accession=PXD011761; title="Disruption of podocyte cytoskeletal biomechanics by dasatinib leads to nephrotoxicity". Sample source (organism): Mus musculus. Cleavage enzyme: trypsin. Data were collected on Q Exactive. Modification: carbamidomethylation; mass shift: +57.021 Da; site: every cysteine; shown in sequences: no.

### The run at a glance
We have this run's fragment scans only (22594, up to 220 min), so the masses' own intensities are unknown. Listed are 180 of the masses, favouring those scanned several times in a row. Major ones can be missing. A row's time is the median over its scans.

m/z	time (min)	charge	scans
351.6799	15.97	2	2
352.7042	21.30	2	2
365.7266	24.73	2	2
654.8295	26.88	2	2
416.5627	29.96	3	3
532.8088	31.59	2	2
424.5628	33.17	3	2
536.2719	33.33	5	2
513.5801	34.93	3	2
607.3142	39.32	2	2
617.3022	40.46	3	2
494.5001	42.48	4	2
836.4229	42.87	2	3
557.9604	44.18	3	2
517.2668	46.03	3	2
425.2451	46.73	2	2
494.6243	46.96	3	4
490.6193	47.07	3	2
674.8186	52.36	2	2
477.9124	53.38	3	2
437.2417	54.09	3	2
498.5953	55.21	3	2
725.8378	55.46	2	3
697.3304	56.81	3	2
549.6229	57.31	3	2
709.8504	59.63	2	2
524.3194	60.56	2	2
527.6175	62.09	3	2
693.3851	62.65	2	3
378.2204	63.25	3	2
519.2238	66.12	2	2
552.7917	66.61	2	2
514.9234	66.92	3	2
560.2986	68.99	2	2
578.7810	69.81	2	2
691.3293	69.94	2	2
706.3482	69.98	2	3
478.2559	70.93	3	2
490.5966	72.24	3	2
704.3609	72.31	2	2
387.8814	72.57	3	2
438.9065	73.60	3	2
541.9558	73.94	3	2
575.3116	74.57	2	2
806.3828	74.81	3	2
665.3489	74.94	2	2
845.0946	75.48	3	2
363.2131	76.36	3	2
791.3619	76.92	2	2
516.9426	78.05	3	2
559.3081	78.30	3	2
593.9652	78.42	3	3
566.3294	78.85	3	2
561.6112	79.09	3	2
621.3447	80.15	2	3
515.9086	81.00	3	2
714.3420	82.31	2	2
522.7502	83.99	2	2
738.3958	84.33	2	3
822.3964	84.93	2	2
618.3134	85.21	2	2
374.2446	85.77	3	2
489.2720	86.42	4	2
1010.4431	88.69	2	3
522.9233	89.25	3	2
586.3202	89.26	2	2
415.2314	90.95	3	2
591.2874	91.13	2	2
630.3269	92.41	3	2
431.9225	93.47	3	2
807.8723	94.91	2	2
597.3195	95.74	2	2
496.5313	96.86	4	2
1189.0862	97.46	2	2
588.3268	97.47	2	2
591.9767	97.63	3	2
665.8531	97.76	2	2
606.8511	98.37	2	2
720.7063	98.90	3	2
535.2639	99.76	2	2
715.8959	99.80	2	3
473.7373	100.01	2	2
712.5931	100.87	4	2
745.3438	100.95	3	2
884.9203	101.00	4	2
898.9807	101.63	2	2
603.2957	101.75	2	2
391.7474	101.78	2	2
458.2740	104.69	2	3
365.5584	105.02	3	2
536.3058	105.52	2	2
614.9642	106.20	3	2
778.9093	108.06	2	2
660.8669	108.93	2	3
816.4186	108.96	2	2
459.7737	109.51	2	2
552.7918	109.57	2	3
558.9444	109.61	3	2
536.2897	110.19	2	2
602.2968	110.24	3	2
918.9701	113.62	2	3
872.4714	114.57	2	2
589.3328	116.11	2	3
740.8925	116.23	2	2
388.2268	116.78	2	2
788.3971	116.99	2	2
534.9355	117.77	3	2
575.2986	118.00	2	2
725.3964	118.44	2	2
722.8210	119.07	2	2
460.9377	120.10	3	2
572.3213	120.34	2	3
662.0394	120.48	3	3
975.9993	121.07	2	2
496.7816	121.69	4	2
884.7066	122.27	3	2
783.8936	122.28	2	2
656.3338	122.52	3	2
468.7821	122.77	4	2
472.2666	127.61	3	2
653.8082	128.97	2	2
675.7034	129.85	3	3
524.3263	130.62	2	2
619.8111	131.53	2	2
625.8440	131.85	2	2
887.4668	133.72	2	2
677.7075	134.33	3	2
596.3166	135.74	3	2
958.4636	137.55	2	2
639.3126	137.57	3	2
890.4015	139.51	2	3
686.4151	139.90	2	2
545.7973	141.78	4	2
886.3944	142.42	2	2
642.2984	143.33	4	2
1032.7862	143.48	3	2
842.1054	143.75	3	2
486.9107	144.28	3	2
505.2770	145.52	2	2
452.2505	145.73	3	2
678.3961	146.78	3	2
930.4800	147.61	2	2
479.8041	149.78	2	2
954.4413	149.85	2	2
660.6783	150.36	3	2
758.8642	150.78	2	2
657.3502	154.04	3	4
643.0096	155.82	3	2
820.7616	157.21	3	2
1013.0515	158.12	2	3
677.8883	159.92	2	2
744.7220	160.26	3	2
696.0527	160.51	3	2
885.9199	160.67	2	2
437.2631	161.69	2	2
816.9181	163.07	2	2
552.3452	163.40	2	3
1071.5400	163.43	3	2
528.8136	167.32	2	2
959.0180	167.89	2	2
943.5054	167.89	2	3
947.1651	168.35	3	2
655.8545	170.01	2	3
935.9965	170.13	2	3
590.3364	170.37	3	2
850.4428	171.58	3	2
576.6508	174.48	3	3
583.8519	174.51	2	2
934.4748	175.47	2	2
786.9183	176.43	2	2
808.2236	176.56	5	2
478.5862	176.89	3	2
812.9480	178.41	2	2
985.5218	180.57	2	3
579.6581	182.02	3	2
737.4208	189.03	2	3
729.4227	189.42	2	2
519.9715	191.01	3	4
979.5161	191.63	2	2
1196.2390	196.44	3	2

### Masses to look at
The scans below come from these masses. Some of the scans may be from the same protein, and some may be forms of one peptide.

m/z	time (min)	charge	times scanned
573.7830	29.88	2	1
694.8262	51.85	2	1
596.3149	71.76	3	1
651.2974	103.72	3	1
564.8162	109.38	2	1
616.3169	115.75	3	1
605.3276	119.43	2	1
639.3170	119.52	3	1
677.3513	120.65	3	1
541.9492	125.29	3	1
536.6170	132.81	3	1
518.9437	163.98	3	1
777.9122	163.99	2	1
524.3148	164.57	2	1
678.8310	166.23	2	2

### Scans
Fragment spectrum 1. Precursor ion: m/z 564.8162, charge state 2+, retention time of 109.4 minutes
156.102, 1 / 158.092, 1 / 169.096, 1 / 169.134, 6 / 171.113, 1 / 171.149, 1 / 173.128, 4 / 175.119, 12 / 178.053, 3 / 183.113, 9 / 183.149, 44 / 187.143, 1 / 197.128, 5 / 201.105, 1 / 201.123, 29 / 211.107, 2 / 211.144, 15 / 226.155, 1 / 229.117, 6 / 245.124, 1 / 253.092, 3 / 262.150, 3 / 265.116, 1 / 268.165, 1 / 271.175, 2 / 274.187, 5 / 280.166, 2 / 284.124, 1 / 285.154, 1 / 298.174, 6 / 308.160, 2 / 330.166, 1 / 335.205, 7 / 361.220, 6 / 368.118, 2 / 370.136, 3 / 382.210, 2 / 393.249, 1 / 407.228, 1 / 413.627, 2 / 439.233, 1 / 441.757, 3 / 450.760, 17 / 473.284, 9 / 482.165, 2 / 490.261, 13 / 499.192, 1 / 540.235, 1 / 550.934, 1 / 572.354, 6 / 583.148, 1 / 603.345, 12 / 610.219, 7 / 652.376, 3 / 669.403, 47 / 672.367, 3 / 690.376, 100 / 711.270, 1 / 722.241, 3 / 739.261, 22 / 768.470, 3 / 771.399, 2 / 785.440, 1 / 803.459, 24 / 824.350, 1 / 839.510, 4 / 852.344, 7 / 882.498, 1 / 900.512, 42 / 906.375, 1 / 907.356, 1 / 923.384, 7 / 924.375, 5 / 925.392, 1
Proposed peptides: {"EVPISLEVSR": "99%"}
Source protein: Synemin (Synm, Q70IV5)
Peak labels: 690.376 is y6; 183.149 is int. PI-CO; 900.512 is y8; 201.123 is a2; 803.459 is y7; 450.760 is y8^2+; 211.144 is int. PI; 490.261 is y4; 175.119 is y1; 603.345 is y5; 361.220 is y3; 229.117 is b2; 169.134 is int. VP-CO; 298.174 is a3; 197.128 is int. VP; 441.757 is y8-H2O^2+; 672.367 is y6-H2O; 262.150 is y2; 211.107 is b2-H2O; 308.160 is b3-H2O; 245.124 is y2-NH3; 330.166 is int. SLE; 158.092 is y1-NH3; 882.498 is y8-H2O

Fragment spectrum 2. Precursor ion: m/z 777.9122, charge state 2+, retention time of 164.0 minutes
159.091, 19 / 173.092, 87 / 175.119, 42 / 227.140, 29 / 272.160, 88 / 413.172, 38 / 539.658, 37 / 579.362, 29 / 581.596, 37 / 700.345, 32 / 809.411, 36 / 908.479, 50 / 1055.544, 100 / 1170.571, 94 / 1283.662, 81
Proposed peptides: {"TAVLDFVDDYLKR": "99%"}
Source protein: Syntaxin-18 (Stx18, Q8VDS8)
Peak labels: 1055.544 is y8; 1170.571 is y9; 272.160 is b3; 173.092 is b2; 1283.662 is y10; 908.479 is y7; 175.119 is y1; 809.411 is y6; 579.362 is y4

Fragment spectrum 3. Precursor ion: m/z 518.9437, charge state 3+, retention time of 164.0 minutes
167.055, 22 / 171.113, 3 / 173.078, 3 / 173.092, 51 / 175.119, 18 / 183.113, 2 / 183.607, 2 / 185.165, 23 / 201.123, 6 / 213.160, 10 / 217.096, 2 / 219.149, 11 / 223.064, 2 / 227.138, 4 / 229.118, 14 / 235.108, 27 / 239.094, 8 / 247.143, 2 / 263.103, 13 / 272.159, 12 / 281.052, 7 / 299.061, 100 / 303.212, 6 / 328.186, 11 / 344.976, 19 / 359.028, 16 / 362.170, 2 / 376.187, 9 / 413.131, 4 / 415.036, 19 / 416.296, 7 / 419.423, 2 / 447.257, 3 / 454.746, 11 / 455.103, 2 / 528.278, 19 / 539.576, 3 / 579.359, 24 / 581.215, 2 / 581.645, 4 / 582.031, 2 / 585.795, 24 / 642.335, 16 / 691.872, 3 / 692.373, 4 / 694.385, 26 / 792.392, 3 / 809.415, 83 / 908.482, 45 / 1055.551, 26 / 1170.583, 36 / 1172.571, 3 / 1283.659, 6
The same neutral mass as scan 2, at another charge and at about the same time. Recurring here: scan 2's b3, y1, y4, y6, y7, y8, y9 and y10.
Proposed peptides: {"TAVLDFVDDYLKR": "99%"}
Source protein: Syntaxin-18 (Stx18, Q8VDS8)
Peak labels: 809.415 is y6; 173.092 is b2; 908.482 is y7; 1170.583 is y9; 235.108 is int. DF-CO; 1055.551 is y8; 694.385 is y5; 579.359 is y4; 585.795 is y9^2+; 185.165 is int. VL-CO; 528.278 is y8^2+; 175.119 is y1; 642.335 is y10^2+; 229.118 is int. LD; 263.103 is int. DF; 272.159 is b3; 328.186 is int. VLD; 219.149 is int. FV-CO; 454.746 is y7^2+; 213.160 is int. VL; 376.187 is int. LDF; 416.296 is y3; 201.123 is int. LD-CO; 1283.659 is y10; 303.212 is y2; 692.373 is y11^2+ isotope; 171.113 is int. AV; 792.392 is y6-NH3; 691.872 is y11^2+; 362.170 is int. DFV; 247.143 is int. FV

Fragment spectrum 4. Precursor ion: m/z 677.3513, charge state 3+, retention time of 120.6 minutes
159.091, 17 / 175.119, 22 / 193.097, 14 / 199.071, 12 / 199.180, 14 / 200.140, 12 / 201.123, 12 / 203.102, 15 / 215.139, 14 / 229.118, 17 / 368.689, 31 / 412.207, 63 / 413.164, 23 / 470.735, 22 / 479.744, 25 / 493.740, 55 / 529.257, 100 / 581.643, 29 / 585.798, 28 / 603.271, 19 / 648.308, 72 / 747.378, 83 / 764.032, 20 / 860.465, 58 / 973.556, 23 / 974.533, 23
Proposed peptides: {"LRDVHDSYALLVAESWR": "99%"}
Source protein: Synemin (Synm, Q70IV5)
Peak labels: 529.257 is b9^2+; 747.378 is y6; 648.308 is y5; 412.207 is b7^2+; 860.465 is y7; 493.740 is b8^2+; 368.689 is b6^2+; 585.798 is b10^2+; 973.556 is y8; 175.119 is y1; 159.091 is immonium W

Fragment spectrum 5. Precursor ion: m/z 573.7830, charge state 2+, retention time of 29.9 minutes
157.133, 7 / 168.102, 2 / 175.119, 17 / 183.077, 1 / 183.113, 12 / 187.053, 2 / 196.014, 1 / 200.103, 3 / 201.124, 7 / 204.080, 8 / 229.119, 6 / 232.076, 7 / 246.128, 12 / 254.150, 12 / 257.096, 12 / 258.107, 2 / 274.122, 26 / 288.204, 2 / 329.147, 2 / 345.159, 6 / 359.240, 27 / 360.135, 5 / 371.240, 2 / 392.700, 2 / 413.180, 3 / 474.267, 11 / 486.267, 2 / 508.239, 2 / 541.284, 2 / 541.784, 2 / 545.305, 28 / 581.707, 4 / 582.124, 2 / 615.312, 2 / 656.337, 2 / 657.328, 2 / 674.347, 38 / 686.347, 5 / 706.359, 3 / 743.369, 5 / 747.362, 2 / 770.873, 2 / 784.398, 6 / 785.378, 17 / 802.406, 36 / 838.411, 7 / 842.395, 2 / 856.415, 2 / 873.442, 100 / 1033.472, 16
Proposed peptides: {"LCAQEADALR": "99%"}
Source protein: Synemin (Synm, Q70IV5)
Peak labels: 873.442 is y8; 674.347 is y6; 802.406 is y7; 545.305 is y5; 359.240 is y3; 274.122 is b2; 175.119 is y1; 785.378 is y7-NH3; 1033.472 is y9; 246.128 is a2; 474.267 is y4; 204.080 is int. CA-CO; 232.076 is int. CA; 345.159 is b3; 784.398 is y7-H2O; 360.135 is int. CAQ; 200.103 is int. AQ; 508.239 is y9-H2O^2+; 329.147 is int. AQE; 656.337 is y6-H2O; 856.415 is y8-NH3; 288.204 is y2; 392.700 is y7-H2O^2+; 258.107 is int. QE

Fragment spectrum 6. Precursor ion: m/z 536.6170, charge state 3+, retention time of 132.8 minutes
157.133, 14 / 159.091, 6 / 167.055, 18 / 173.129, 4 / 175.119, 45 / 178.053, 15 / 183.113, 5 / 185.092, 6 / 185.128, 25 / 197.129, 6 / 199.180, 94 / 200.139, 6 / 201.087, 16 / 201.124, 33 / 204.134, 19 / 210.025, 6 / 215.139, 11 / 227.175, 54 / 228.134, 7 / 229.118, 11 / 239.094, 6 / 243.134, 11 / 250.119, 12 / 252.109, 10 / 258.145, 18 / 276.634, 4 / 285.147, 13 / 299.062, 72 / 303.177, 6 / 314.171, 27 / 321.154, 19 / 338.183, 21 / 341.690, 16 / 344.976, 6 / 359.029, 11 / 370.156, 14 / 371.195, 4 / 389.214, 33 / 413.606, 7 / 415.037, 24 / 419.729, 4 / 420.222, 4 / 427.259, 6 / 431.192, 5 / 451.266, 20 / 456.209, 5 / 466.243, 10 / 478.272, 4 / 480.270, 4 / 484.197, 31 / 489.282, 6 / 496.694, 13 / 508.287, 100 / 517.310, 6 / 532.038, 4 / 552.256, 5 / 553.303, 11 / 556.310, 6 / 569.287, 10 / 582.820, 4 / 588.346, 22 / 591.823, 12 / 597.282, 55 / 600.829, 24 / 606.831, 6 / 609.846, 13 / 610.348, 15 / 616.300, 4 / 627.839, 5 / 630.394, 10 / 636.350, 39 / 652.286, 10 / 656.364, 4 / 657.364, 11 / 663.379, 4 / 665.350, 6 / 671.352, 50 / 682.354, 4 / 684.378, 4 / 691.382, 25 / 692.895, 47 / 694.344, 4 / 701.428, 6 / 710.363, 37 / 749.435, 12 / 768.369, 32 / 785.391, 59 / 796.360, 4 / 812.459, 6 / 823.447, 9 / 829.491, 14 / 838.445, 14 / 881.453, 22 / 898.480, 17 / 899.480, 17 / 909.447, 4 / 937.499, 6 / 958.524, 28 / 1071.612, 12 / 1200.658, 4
Proposed peptides: {"MTHNLLLNYGLYR": "99%"}
Source protein: Histone deacetylase 2 (Hdac2, P70288) (or a close relative)
Peak labels: 508.287 is y4; 785.391 is y6; 597.282 is b5; 671.352 is y5; 175.119 is y1; 710.363 is b6; 768.369 is y6-NH3; 484.197 is b4; 881.453 is y7-NH3; 338.183 is y2; 451.266 is y3; 321.154 is y2-NH3; 899.480 is y7 isotope; 898.480 is y7; 370.156 is b3; 466.243 is int. THNL; 569.287 is a5; 823.447 is b7; 937.499 is b8

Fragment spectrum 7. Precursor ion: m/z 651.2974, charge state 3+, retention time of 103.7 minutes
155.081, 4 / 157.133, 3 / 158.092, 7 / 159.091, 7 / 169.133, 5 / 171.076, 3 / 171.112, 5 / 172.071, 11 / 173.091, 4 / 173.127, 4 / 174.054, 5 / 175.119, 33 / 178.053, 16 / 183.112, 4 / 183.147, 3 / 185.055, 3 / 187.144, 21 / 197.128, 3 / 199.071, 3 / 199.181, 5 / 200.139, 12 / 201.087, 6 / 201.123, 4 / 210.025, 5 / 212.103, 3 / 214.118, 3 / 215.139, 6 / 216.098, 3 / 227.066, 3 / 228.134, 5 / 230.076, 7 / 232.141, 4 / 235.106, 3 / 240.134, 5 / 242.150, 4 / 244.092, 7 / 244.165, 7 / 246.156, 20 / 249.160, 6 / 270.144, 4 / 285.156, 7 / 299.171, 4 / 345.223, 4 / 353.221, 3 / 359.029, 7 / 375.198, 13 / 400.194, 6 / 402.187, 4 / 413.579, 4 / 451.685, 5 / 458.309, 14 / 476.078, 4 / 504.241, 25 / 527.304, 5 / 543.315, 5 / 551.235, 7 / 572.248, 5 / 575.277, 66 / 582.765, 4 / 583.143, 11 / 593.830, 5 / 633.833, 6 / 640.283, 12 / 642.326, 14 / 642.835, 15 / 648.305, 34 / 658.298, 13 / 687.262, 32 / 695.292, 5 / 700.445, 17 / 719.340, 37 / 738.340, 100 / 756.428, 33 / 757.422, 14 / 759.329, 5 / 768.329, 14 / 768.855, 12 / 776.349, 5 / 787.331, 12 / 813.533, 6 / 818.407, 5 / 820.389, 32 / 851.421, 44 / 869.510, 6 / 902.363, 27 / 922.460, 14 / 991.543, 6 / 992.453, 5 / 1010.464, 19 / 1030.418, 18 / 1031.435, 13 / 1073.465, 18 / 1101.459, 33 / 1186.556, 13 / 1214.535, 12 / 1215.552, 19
Proposed peptides: {"EDRWAEDQALYAEEAR": "99%"}
Source protein: Synemin (Synm, Q70IV5)
Peak labels: 738.340 is y6; 575.277 is y5; 851.421 is y7; 1101.459 is b9; 175.119 is y1; 902.363 is b7; 504.241 is y4; 246.156 is y2; 1030.418 is b8; 1073.465 is a9; 922.460 is y8; 375.198 is y3; 658.298 is b5; 640.283 is b5-H2O; 787.331 is b6; 1214.535 is b10; 551.235 is b9^2+; 158.092 is y1-NH3; 159.091 is immonium W; 244.092 is int. DQ; 201.087 is int. AE; 776.349 is y13^2+; 451.685 is b7^2+; 173.091 is int. AE-CO; 235.106 is int. YA; 227.066 is b2-H2O; 216.098 is int. DQ-CO

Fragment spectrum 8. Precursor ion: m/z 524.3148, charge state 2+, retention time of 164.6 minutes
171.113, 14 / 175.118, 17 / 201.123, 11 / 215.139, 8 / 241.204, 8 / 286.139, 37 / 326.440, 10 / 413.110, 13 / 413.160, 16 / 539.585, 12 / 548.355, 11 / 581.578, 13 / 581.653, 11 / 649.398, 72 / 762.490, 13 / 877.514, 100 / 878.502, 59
Proposed peptides: {"AVDITLLFR": "99%"}
Source protein: Syntaxin-18 (Stx18, Q8VDS8)
Peak labels: 877.514 is y7; 649.398 is y5; 286.139 is b3; 175.118 is y1; 171.113 is b2; 762.490 is y6; 548.355 is y4; 215.139 is int. IT

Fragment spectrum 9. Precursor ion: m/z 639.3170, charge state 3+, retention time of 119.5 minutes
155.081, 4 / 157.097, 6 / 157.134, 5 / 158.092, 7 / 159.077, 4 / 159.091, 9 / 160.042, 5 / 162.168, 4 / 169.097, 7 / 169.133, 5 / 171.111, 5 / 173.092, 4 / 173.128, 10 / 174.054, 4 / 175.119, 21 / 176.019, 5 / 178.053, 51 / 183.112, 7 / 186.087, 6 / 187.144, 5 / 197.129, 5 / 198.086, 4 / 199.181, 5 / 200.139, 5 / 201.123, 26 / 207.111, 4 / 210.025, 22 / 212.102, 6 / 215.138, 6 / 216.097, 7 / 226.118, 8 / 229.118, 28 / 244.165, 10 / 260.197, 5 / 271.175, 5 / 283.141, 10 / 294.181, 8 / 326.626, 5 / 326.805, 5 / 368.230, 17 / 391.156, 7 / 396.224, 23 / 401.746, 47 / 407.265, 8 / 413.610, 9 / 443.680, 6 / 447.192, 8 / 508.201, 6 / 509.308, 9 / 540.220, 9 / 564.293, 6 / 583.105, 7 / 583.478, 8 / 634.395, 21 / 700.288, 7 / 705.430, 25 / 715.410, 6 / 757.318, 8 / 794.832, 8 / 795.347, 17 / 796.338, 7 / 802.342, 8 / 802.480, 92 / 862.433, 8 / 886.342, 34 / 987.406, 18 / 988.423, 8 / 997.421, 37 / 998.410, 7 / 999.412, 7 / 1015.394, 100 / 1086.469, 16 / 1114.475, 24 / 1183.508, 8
Proposed peptides: {"SPDREDGEEVPAGGILFK": "99%"}
Source protein: Synemin (Synm, Q70IV5)
Peak labels: 1015.394 is b9; 802.480 is y8; 401.746 is y8^2+; 705.430 is y7; 396.224 is int. PAGGI; 634.395 is y6; 987.406 is a9; 283.141 is int. PAGG; 509.308 is int. PAGGIL; 226.118 is int. PAG; 294.181 is y2; 407.265 is y3; 757.318 is b7; 700.288 is b6; 508.201 is b9^2+; 186.087 is int. AGG; 443.680 is b8^2+; 157.097 is a2

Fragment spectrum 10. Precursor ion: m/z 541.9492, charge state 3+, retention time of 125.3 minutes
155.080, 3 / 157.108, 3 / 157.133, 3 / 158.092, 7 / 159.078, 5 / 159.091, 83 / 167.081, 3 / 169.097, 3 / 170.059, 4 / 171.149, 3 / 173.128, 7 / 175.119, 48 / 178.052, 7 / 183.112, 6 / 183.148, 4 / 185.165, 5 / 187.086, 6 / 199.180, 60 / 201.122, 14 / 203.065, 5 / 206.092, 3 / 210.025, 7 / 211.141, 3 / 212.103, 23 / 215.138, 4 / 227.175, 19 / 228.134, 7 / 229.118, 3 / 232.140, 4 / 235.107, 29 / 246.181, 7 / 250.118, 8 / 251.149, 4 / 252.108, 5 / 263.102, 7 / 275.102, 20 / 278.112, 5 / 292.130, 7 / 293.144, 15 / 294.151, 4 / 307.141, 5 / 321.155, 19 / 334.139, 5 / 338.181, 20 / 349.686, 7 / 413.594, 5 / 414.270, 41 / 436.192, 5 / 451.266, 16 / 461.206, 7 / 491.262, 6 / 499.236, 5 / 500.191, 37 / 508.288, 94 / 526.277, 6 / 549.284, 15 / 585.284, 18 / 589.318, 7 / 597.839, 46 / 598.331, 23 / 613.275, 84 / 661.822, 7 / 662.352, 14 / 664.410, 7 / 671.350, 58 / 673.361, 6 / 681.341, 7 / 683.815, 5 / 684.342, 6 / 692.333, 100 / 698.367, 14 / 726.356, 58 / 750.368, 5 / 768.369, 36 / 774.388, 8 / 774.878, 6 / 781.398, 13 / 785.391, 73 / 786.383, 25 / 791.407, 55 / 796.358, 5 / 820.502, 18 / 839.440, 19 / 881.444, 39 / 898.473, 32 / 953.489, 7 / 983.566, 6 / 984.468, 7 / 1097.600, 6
Compared with scan 6, this peptide measures about 16.00 Da heavier. Recurring here: scan 6's y1, y2, y3, y4, y5, y6 and y7. Shifted by that mass: that scan's b4 to 500.191, b5 to 613.275, b6 to 726.356, b7 to 839.440, b8 to 953.489.
Proposed peptides: {"M[Oxidation]THNLLLNYGLYR": "99%"}
Source protein: Histone deacetylase 2 (Hdac2, P70288) (or a close relative)
Peak labels: 508.288 is y4; 613.275 is b5; 785.391 is y6; 199.180 is int. LL-CO; 726.356 is b6; 671.350 is y5; 175.119 is y1; 881.444 is y7-NH3; 500.191 is b4; 768.369 is y6-NH3; 898.473 is y7; 338.181 is y2; 227.175 is int. LL; 321.155 is y2-NH3; 839.440 is b7; 585.284 is a5; 451.266 is y3; 698.367 is a6; 250.118 is int. NY-CO; 228.134 is int. NL; 158.092 is y1-NH3; 953.489 is b8; 491.262 is y4-NH3; 307.141 is b5^2+; 436.192 is b4-CH4SO; 252.108 is int. HN; 278.112 is int. NY; 157.108 is y1-H2O

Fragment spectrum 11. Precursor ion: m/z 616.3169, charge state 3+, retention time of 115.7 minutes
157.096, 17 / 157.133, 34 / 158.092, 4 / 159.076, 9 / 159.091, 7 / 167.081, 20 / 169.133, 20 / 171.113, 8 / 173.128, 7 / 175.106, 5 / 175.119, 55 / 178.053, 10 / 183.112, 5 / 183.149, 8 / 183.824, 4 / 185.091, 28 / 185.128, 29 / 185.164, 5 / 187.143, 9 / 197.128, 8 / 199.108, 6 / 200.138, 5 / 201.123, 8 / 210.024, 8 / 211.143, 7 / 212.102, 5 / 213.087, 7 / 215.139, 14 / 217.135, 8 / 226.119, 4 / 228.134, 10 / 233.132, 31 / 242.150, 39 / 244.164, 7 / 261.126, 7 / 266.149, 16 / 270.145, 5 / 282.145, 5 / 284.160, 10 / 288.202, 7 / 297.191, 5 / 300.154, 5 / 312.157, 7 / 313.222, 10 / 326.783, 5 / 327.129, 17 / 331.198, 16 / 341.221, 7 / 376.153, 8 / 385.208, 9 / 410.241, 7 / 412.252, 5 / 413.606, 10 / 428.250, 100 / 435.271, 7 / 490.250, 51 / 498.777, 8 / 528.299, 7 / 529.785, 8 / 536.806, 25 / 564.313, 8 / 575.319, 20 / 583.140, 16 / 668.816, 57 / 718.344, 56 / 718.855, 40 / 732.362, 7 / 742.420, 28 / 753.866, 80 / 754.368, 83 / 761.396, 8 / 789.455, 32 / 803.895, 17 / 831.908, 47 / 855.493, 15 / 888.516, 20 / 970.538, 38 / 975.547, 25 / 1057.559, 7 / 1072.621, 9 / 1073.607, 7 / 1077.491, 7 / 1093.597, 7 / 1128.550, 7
Proposed peptides: {"ALGVAVGGGADGSRDELFR": "99%"}
Source protein: Syntaxin-18 (Stx18, Q8VDS8)
Peak labels: 754.368 is b17-H2O^2+; 753.866 is y15^2+; 668.816 is y13^2+; 718.344 is y14^2+; 175.119 is y1; 490.250 is y8^2+; 831.908 is y17^2+; 242.150 is b3; 157.133 is a2; 185.128 is b2; 313.222 is a4; 228.134 is int. GVA; 564.313 is y4; 341.221 is b4; 1077.491 is y9-NH3; 435.271 is y3; 412.252 is b5; 158.092 is y1-NH3

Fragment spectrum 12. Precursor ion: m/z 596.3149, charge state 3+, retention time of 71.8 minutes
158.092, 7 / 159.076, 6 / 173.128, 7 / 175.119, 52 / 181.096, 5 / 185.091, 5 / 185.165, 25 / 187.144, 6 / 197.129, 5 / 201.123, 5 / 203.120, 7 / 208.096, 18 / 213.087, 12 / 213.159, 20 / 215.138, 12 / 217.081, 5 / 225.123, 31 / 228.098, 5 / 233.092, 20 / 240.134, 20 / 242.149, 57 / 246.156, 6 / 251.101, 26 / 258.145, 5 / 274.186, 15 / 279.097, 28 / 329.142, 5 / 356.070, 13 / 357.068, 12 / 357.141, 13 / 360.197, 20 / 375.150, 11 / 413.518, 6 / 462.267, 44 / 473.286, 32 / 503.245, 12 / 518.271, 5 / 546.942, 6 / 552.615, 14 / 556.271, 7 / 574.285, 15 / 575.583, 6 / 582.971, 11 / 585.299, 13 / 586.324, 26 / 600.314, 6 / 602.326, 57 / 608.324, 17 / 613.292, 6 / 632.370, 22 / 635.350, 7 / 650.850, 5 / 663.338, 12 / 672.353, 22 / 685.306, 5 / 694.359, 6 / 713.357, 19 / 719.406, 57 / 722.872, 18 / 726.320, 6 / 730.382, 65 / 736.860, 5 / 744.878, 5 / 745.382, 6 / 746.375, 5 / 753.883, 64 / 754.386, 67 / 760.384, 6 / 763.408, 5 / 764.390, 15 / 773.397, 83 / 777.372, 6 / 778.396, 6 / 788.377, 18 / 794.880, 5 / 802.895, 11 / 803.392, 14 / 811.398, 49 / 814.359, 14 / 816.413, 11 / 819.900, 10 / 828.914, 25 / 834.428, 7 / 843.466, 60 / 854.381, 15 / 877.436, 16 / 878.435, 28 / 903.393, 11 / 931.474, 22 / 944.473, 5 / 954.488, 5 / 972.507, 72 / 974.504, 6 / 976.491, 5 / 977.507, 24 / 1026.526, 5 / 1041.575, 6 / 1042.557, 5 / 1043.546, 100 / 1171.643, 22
Proposed peptides: {"LQTGSEKAELQELNAR": "99%"}
Source protein: Synemin (Synm, Q70IV5)
Peak labels: 1043.546 is y9; 773.397 is y14^2+; 972.507 is y8; 730.382 is y6; 843.466 is y7; 602.326 is y5; 242.149 is b2; 175.119 is y1; 473.286 is y4; 225.123 is b2-NH3; 586.324 is y10^2+; 828.914 is y15-NH3^2+; 1171.643 is y10; 240.134 is int. EK-H2O; 360.197 is y3; 713.357 is y6-NH3; 722.872 is y13^2+; 764.390 is y14-H2O^2+; 585.299 is y5-NH3; 375.150 is int. TGSE; 158.092 is y1-NH3; 694.359 is y12^2+; 159.076 is int. TG; 246.156 is y2; 217.081 is int. SE; 258.145 is int. EK; 944.473 is b9; 1026.526 is y9-NH3; 650.850 is y11^2+
Probable second peptide in the scan: YDYQRQPDSGISSIR (3+, m/z 595.62): 279.097 is b2; 462.267 is y4; 632.370 is y6; 719.406 is y7; 726.320 is b5; 834.428 is y8; 854.381 is b6

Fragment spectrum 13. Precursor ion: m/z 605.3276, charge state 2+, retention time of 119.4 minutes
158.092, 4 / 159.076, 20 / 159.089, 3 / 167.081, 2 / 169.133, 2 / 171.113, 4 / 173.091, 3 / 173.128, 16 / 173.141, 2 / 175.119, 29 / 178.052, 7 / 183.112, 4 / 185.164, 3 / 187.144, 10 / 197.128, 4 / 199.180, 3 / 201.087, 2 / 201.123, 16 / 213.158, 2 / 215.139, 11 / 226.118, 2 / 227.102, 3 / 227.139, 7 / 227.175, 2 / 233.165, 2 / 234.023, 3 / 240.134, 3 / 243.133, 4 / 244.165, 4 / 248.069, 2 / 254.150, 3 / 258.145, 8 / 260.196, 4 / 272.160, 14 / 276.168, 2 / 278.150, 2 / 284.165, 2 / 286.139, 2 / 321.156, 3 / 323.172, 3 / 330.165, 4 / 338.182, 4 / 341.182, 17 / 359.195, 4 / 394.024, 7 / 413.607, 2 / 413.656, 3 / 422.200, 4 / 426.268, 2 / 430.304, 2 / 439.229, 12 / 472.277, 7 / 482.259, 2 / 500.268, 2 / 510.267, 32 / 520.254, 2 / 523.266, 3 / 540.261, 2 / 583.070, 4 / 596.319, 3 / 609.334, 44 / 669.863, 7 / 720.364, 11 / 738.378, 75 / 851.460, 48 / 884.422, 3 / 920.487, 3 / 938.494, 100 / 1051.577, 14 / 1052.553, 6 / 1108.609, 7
Proposed peptides: {"TGLSLEVATYR": "99%"}
Source protein: Synemin (Synm, Q70IV5)
Peak labels: 938.494 is y8; 738.378 is y6; 851.460 is y7; 609.334 is y5; 510.267 is y4; 175.119 is y1; 159.076 is b2; 341.182 is b4-H2O; 173.128 is int. LS-CO; 201.123 is int. LS; 1051.577 is y9; 272.160 is b3; 439.229 is y3; 215.139 is int. LE-CO; 720.364 is y6-H2O; 258.145 is int. GLS; 1108.609 is y10; 472.277 is b5; 338.182 is y2; 183.112 is int. LS-H2O; 244.165 is a3; 359.195 is b4; 243.133 is int. LE; 158.092 is y1-NH3; 422.200 is y3-NH3; 171.113 is int. GL; 330.165 is int. SLE; 254.150 is b3-H2O; 920.487 is y8-H2O; 321.156 is y2-NH3; 596.319 is precursor-H2O^2+; 240.134 is int. GLS-H2O; 173.091 is int. AT

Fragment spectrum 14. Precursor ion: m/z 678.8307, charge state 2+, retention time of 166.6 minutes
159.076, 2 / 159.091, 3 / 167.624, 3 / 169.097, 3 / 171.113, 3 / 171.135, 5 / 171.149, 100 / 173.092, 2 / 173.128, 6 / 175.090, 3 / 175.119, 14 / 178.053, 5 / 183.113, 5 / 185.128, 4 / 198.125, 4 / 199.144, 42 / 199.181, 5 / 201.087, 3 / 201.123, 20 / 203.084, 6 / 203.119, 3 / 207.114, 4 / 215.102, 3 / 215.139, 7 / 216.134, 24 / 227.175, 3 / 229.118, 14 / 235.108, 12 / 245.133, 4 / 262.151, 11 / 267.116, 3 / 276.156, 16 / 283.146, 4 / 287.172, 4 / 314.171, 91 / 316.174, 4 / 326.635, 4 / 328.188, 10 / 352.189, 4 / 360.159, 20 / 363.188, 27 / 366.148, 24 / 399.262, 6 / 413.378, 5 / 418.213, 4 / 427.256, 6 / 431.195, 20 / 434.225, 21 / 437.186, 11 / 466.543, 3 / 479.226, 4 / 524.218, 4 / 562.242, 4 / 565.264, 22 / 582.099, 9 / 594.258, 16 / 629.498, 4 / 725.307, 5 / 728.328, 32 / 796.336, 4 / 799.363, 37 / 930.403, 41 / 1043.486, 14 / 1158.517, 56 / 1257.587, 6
Proposed peptides: {"VVDLMAYMASKE": "99%"}
Source protein: Glyceraldehyde-3-phosphate dehydrogenase (Gapdh, P16858)
Peak labels: 171.149 is a2; 314.171 is b3; 1158.517 is y10; 199.144 is b2; 930.403 is y8; 799.363 is y7; 728.328 is y6; 363.188 is y3; 366.148 is int. MAY; 216.134 is int. SK; 565.264 is y5; 434.225 is y4; 431.195 is int. DLMA; 360.159 is int. DLM; 201.123 is int. DL-CO; 276.156 is y2; 1043.486 is y9; 229.118 is int. DL; 235.108 is int. AY; 437.186 is int. AYMA; 328.188 is int. VDL; 399.262 is a4; 1257.587 is y11; 203.084 is int. MA; 427.256 is b4; 245.133 is int. LM; 287.172 is int. ASK; 207.114 is int. AY-CO; 418.213 is int. MASK; 198.125 is int. SK-H2O; 215.102 is int. VD; 175.090 is int. MA-CO; 159.076 is int. AS

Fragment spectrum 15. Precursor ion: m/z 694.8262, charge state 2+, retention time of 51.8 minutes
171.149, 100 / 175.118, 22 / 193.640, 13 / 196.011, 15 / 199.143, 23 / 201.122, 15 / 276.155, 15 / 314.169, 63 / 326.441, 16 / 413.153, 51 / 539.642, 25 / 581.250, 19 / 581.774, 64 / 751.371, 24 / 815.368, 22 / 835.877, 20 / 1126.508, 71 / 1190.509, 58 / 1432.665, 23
Against scan 14, this peptide measures about 31.99 Da heavier. Shared peaks include scan 14's b2, b3 and y2. Moved by the same mass: scan 14's y10 to 1190.509.
Proposed peptides: {"VVDLM[Oxidation]AYM[Oxidation]ASKE": "90%"}
Source protein: Glyceraldehyde-3-phosphate dehydrogenase (Gapdh, P16858)
Peak labels: 171.149 is a2; 1126.508 is y10-CH4SO; 314.169 is b3; 1190.509 is y10; 199.143 is b2; 815.368 is y7; 581.250 is y5; 276.155 is y2

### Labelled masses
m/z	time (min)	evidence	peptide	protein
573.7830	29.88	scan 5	LCAQEADALR	Synm
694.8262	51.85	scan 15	VVDLM[Oxidation]AYM[Oxidation]ASKE	Gapdh
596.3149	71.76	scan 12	LQTGSEKAELQELNAR	Synm
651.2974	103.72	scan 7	EDRWAEDQALYAEEAR	Synm
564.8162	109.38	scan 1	EVPISLEVSR	Synm
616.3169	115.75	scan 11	ALGVAVGGGADGSRDELFR	Stx18
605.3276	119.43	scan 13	TGLSLEVATYR	Synm
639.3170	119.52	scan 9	SPDREDGEEVPAGGILFK	Synm
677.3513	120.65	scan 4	LRDVHDSYALLVAESWR	Synm
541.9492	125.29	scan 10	M[Oxidation]THNLLLNYGLYR	Hdac2 (or a close relative)
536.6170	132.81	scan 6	MTHNLLLNYGLYR	Hdac2 (or a close relative)
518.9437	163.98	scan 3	TAVLDFVDDYLKR	Stx18
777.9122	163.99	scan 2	TAVLDFVDDYLKR	Stx18
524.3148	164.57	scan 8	AVDITLLFR	Stx18
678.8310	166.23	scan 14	VVDLMAYMASKE	Gapdh

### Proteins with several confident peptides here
- Scans 1, 4, 5, 7, 9, 12 and 13: 7 peptides of Synemin (Synm, Q70IV5). These scans cover residues 6-21, 50-65, 180-196, 229-238, 302-312, 577-586 and 1049-1066 of its 1561 residues.
- Scans 2, 3, 8 and 11: 3 peptides of Syntaxin-18 (Stx18, Q8VDS8). These scans cover residues 2-10, 22-40 and 132-144 of its 334 residues.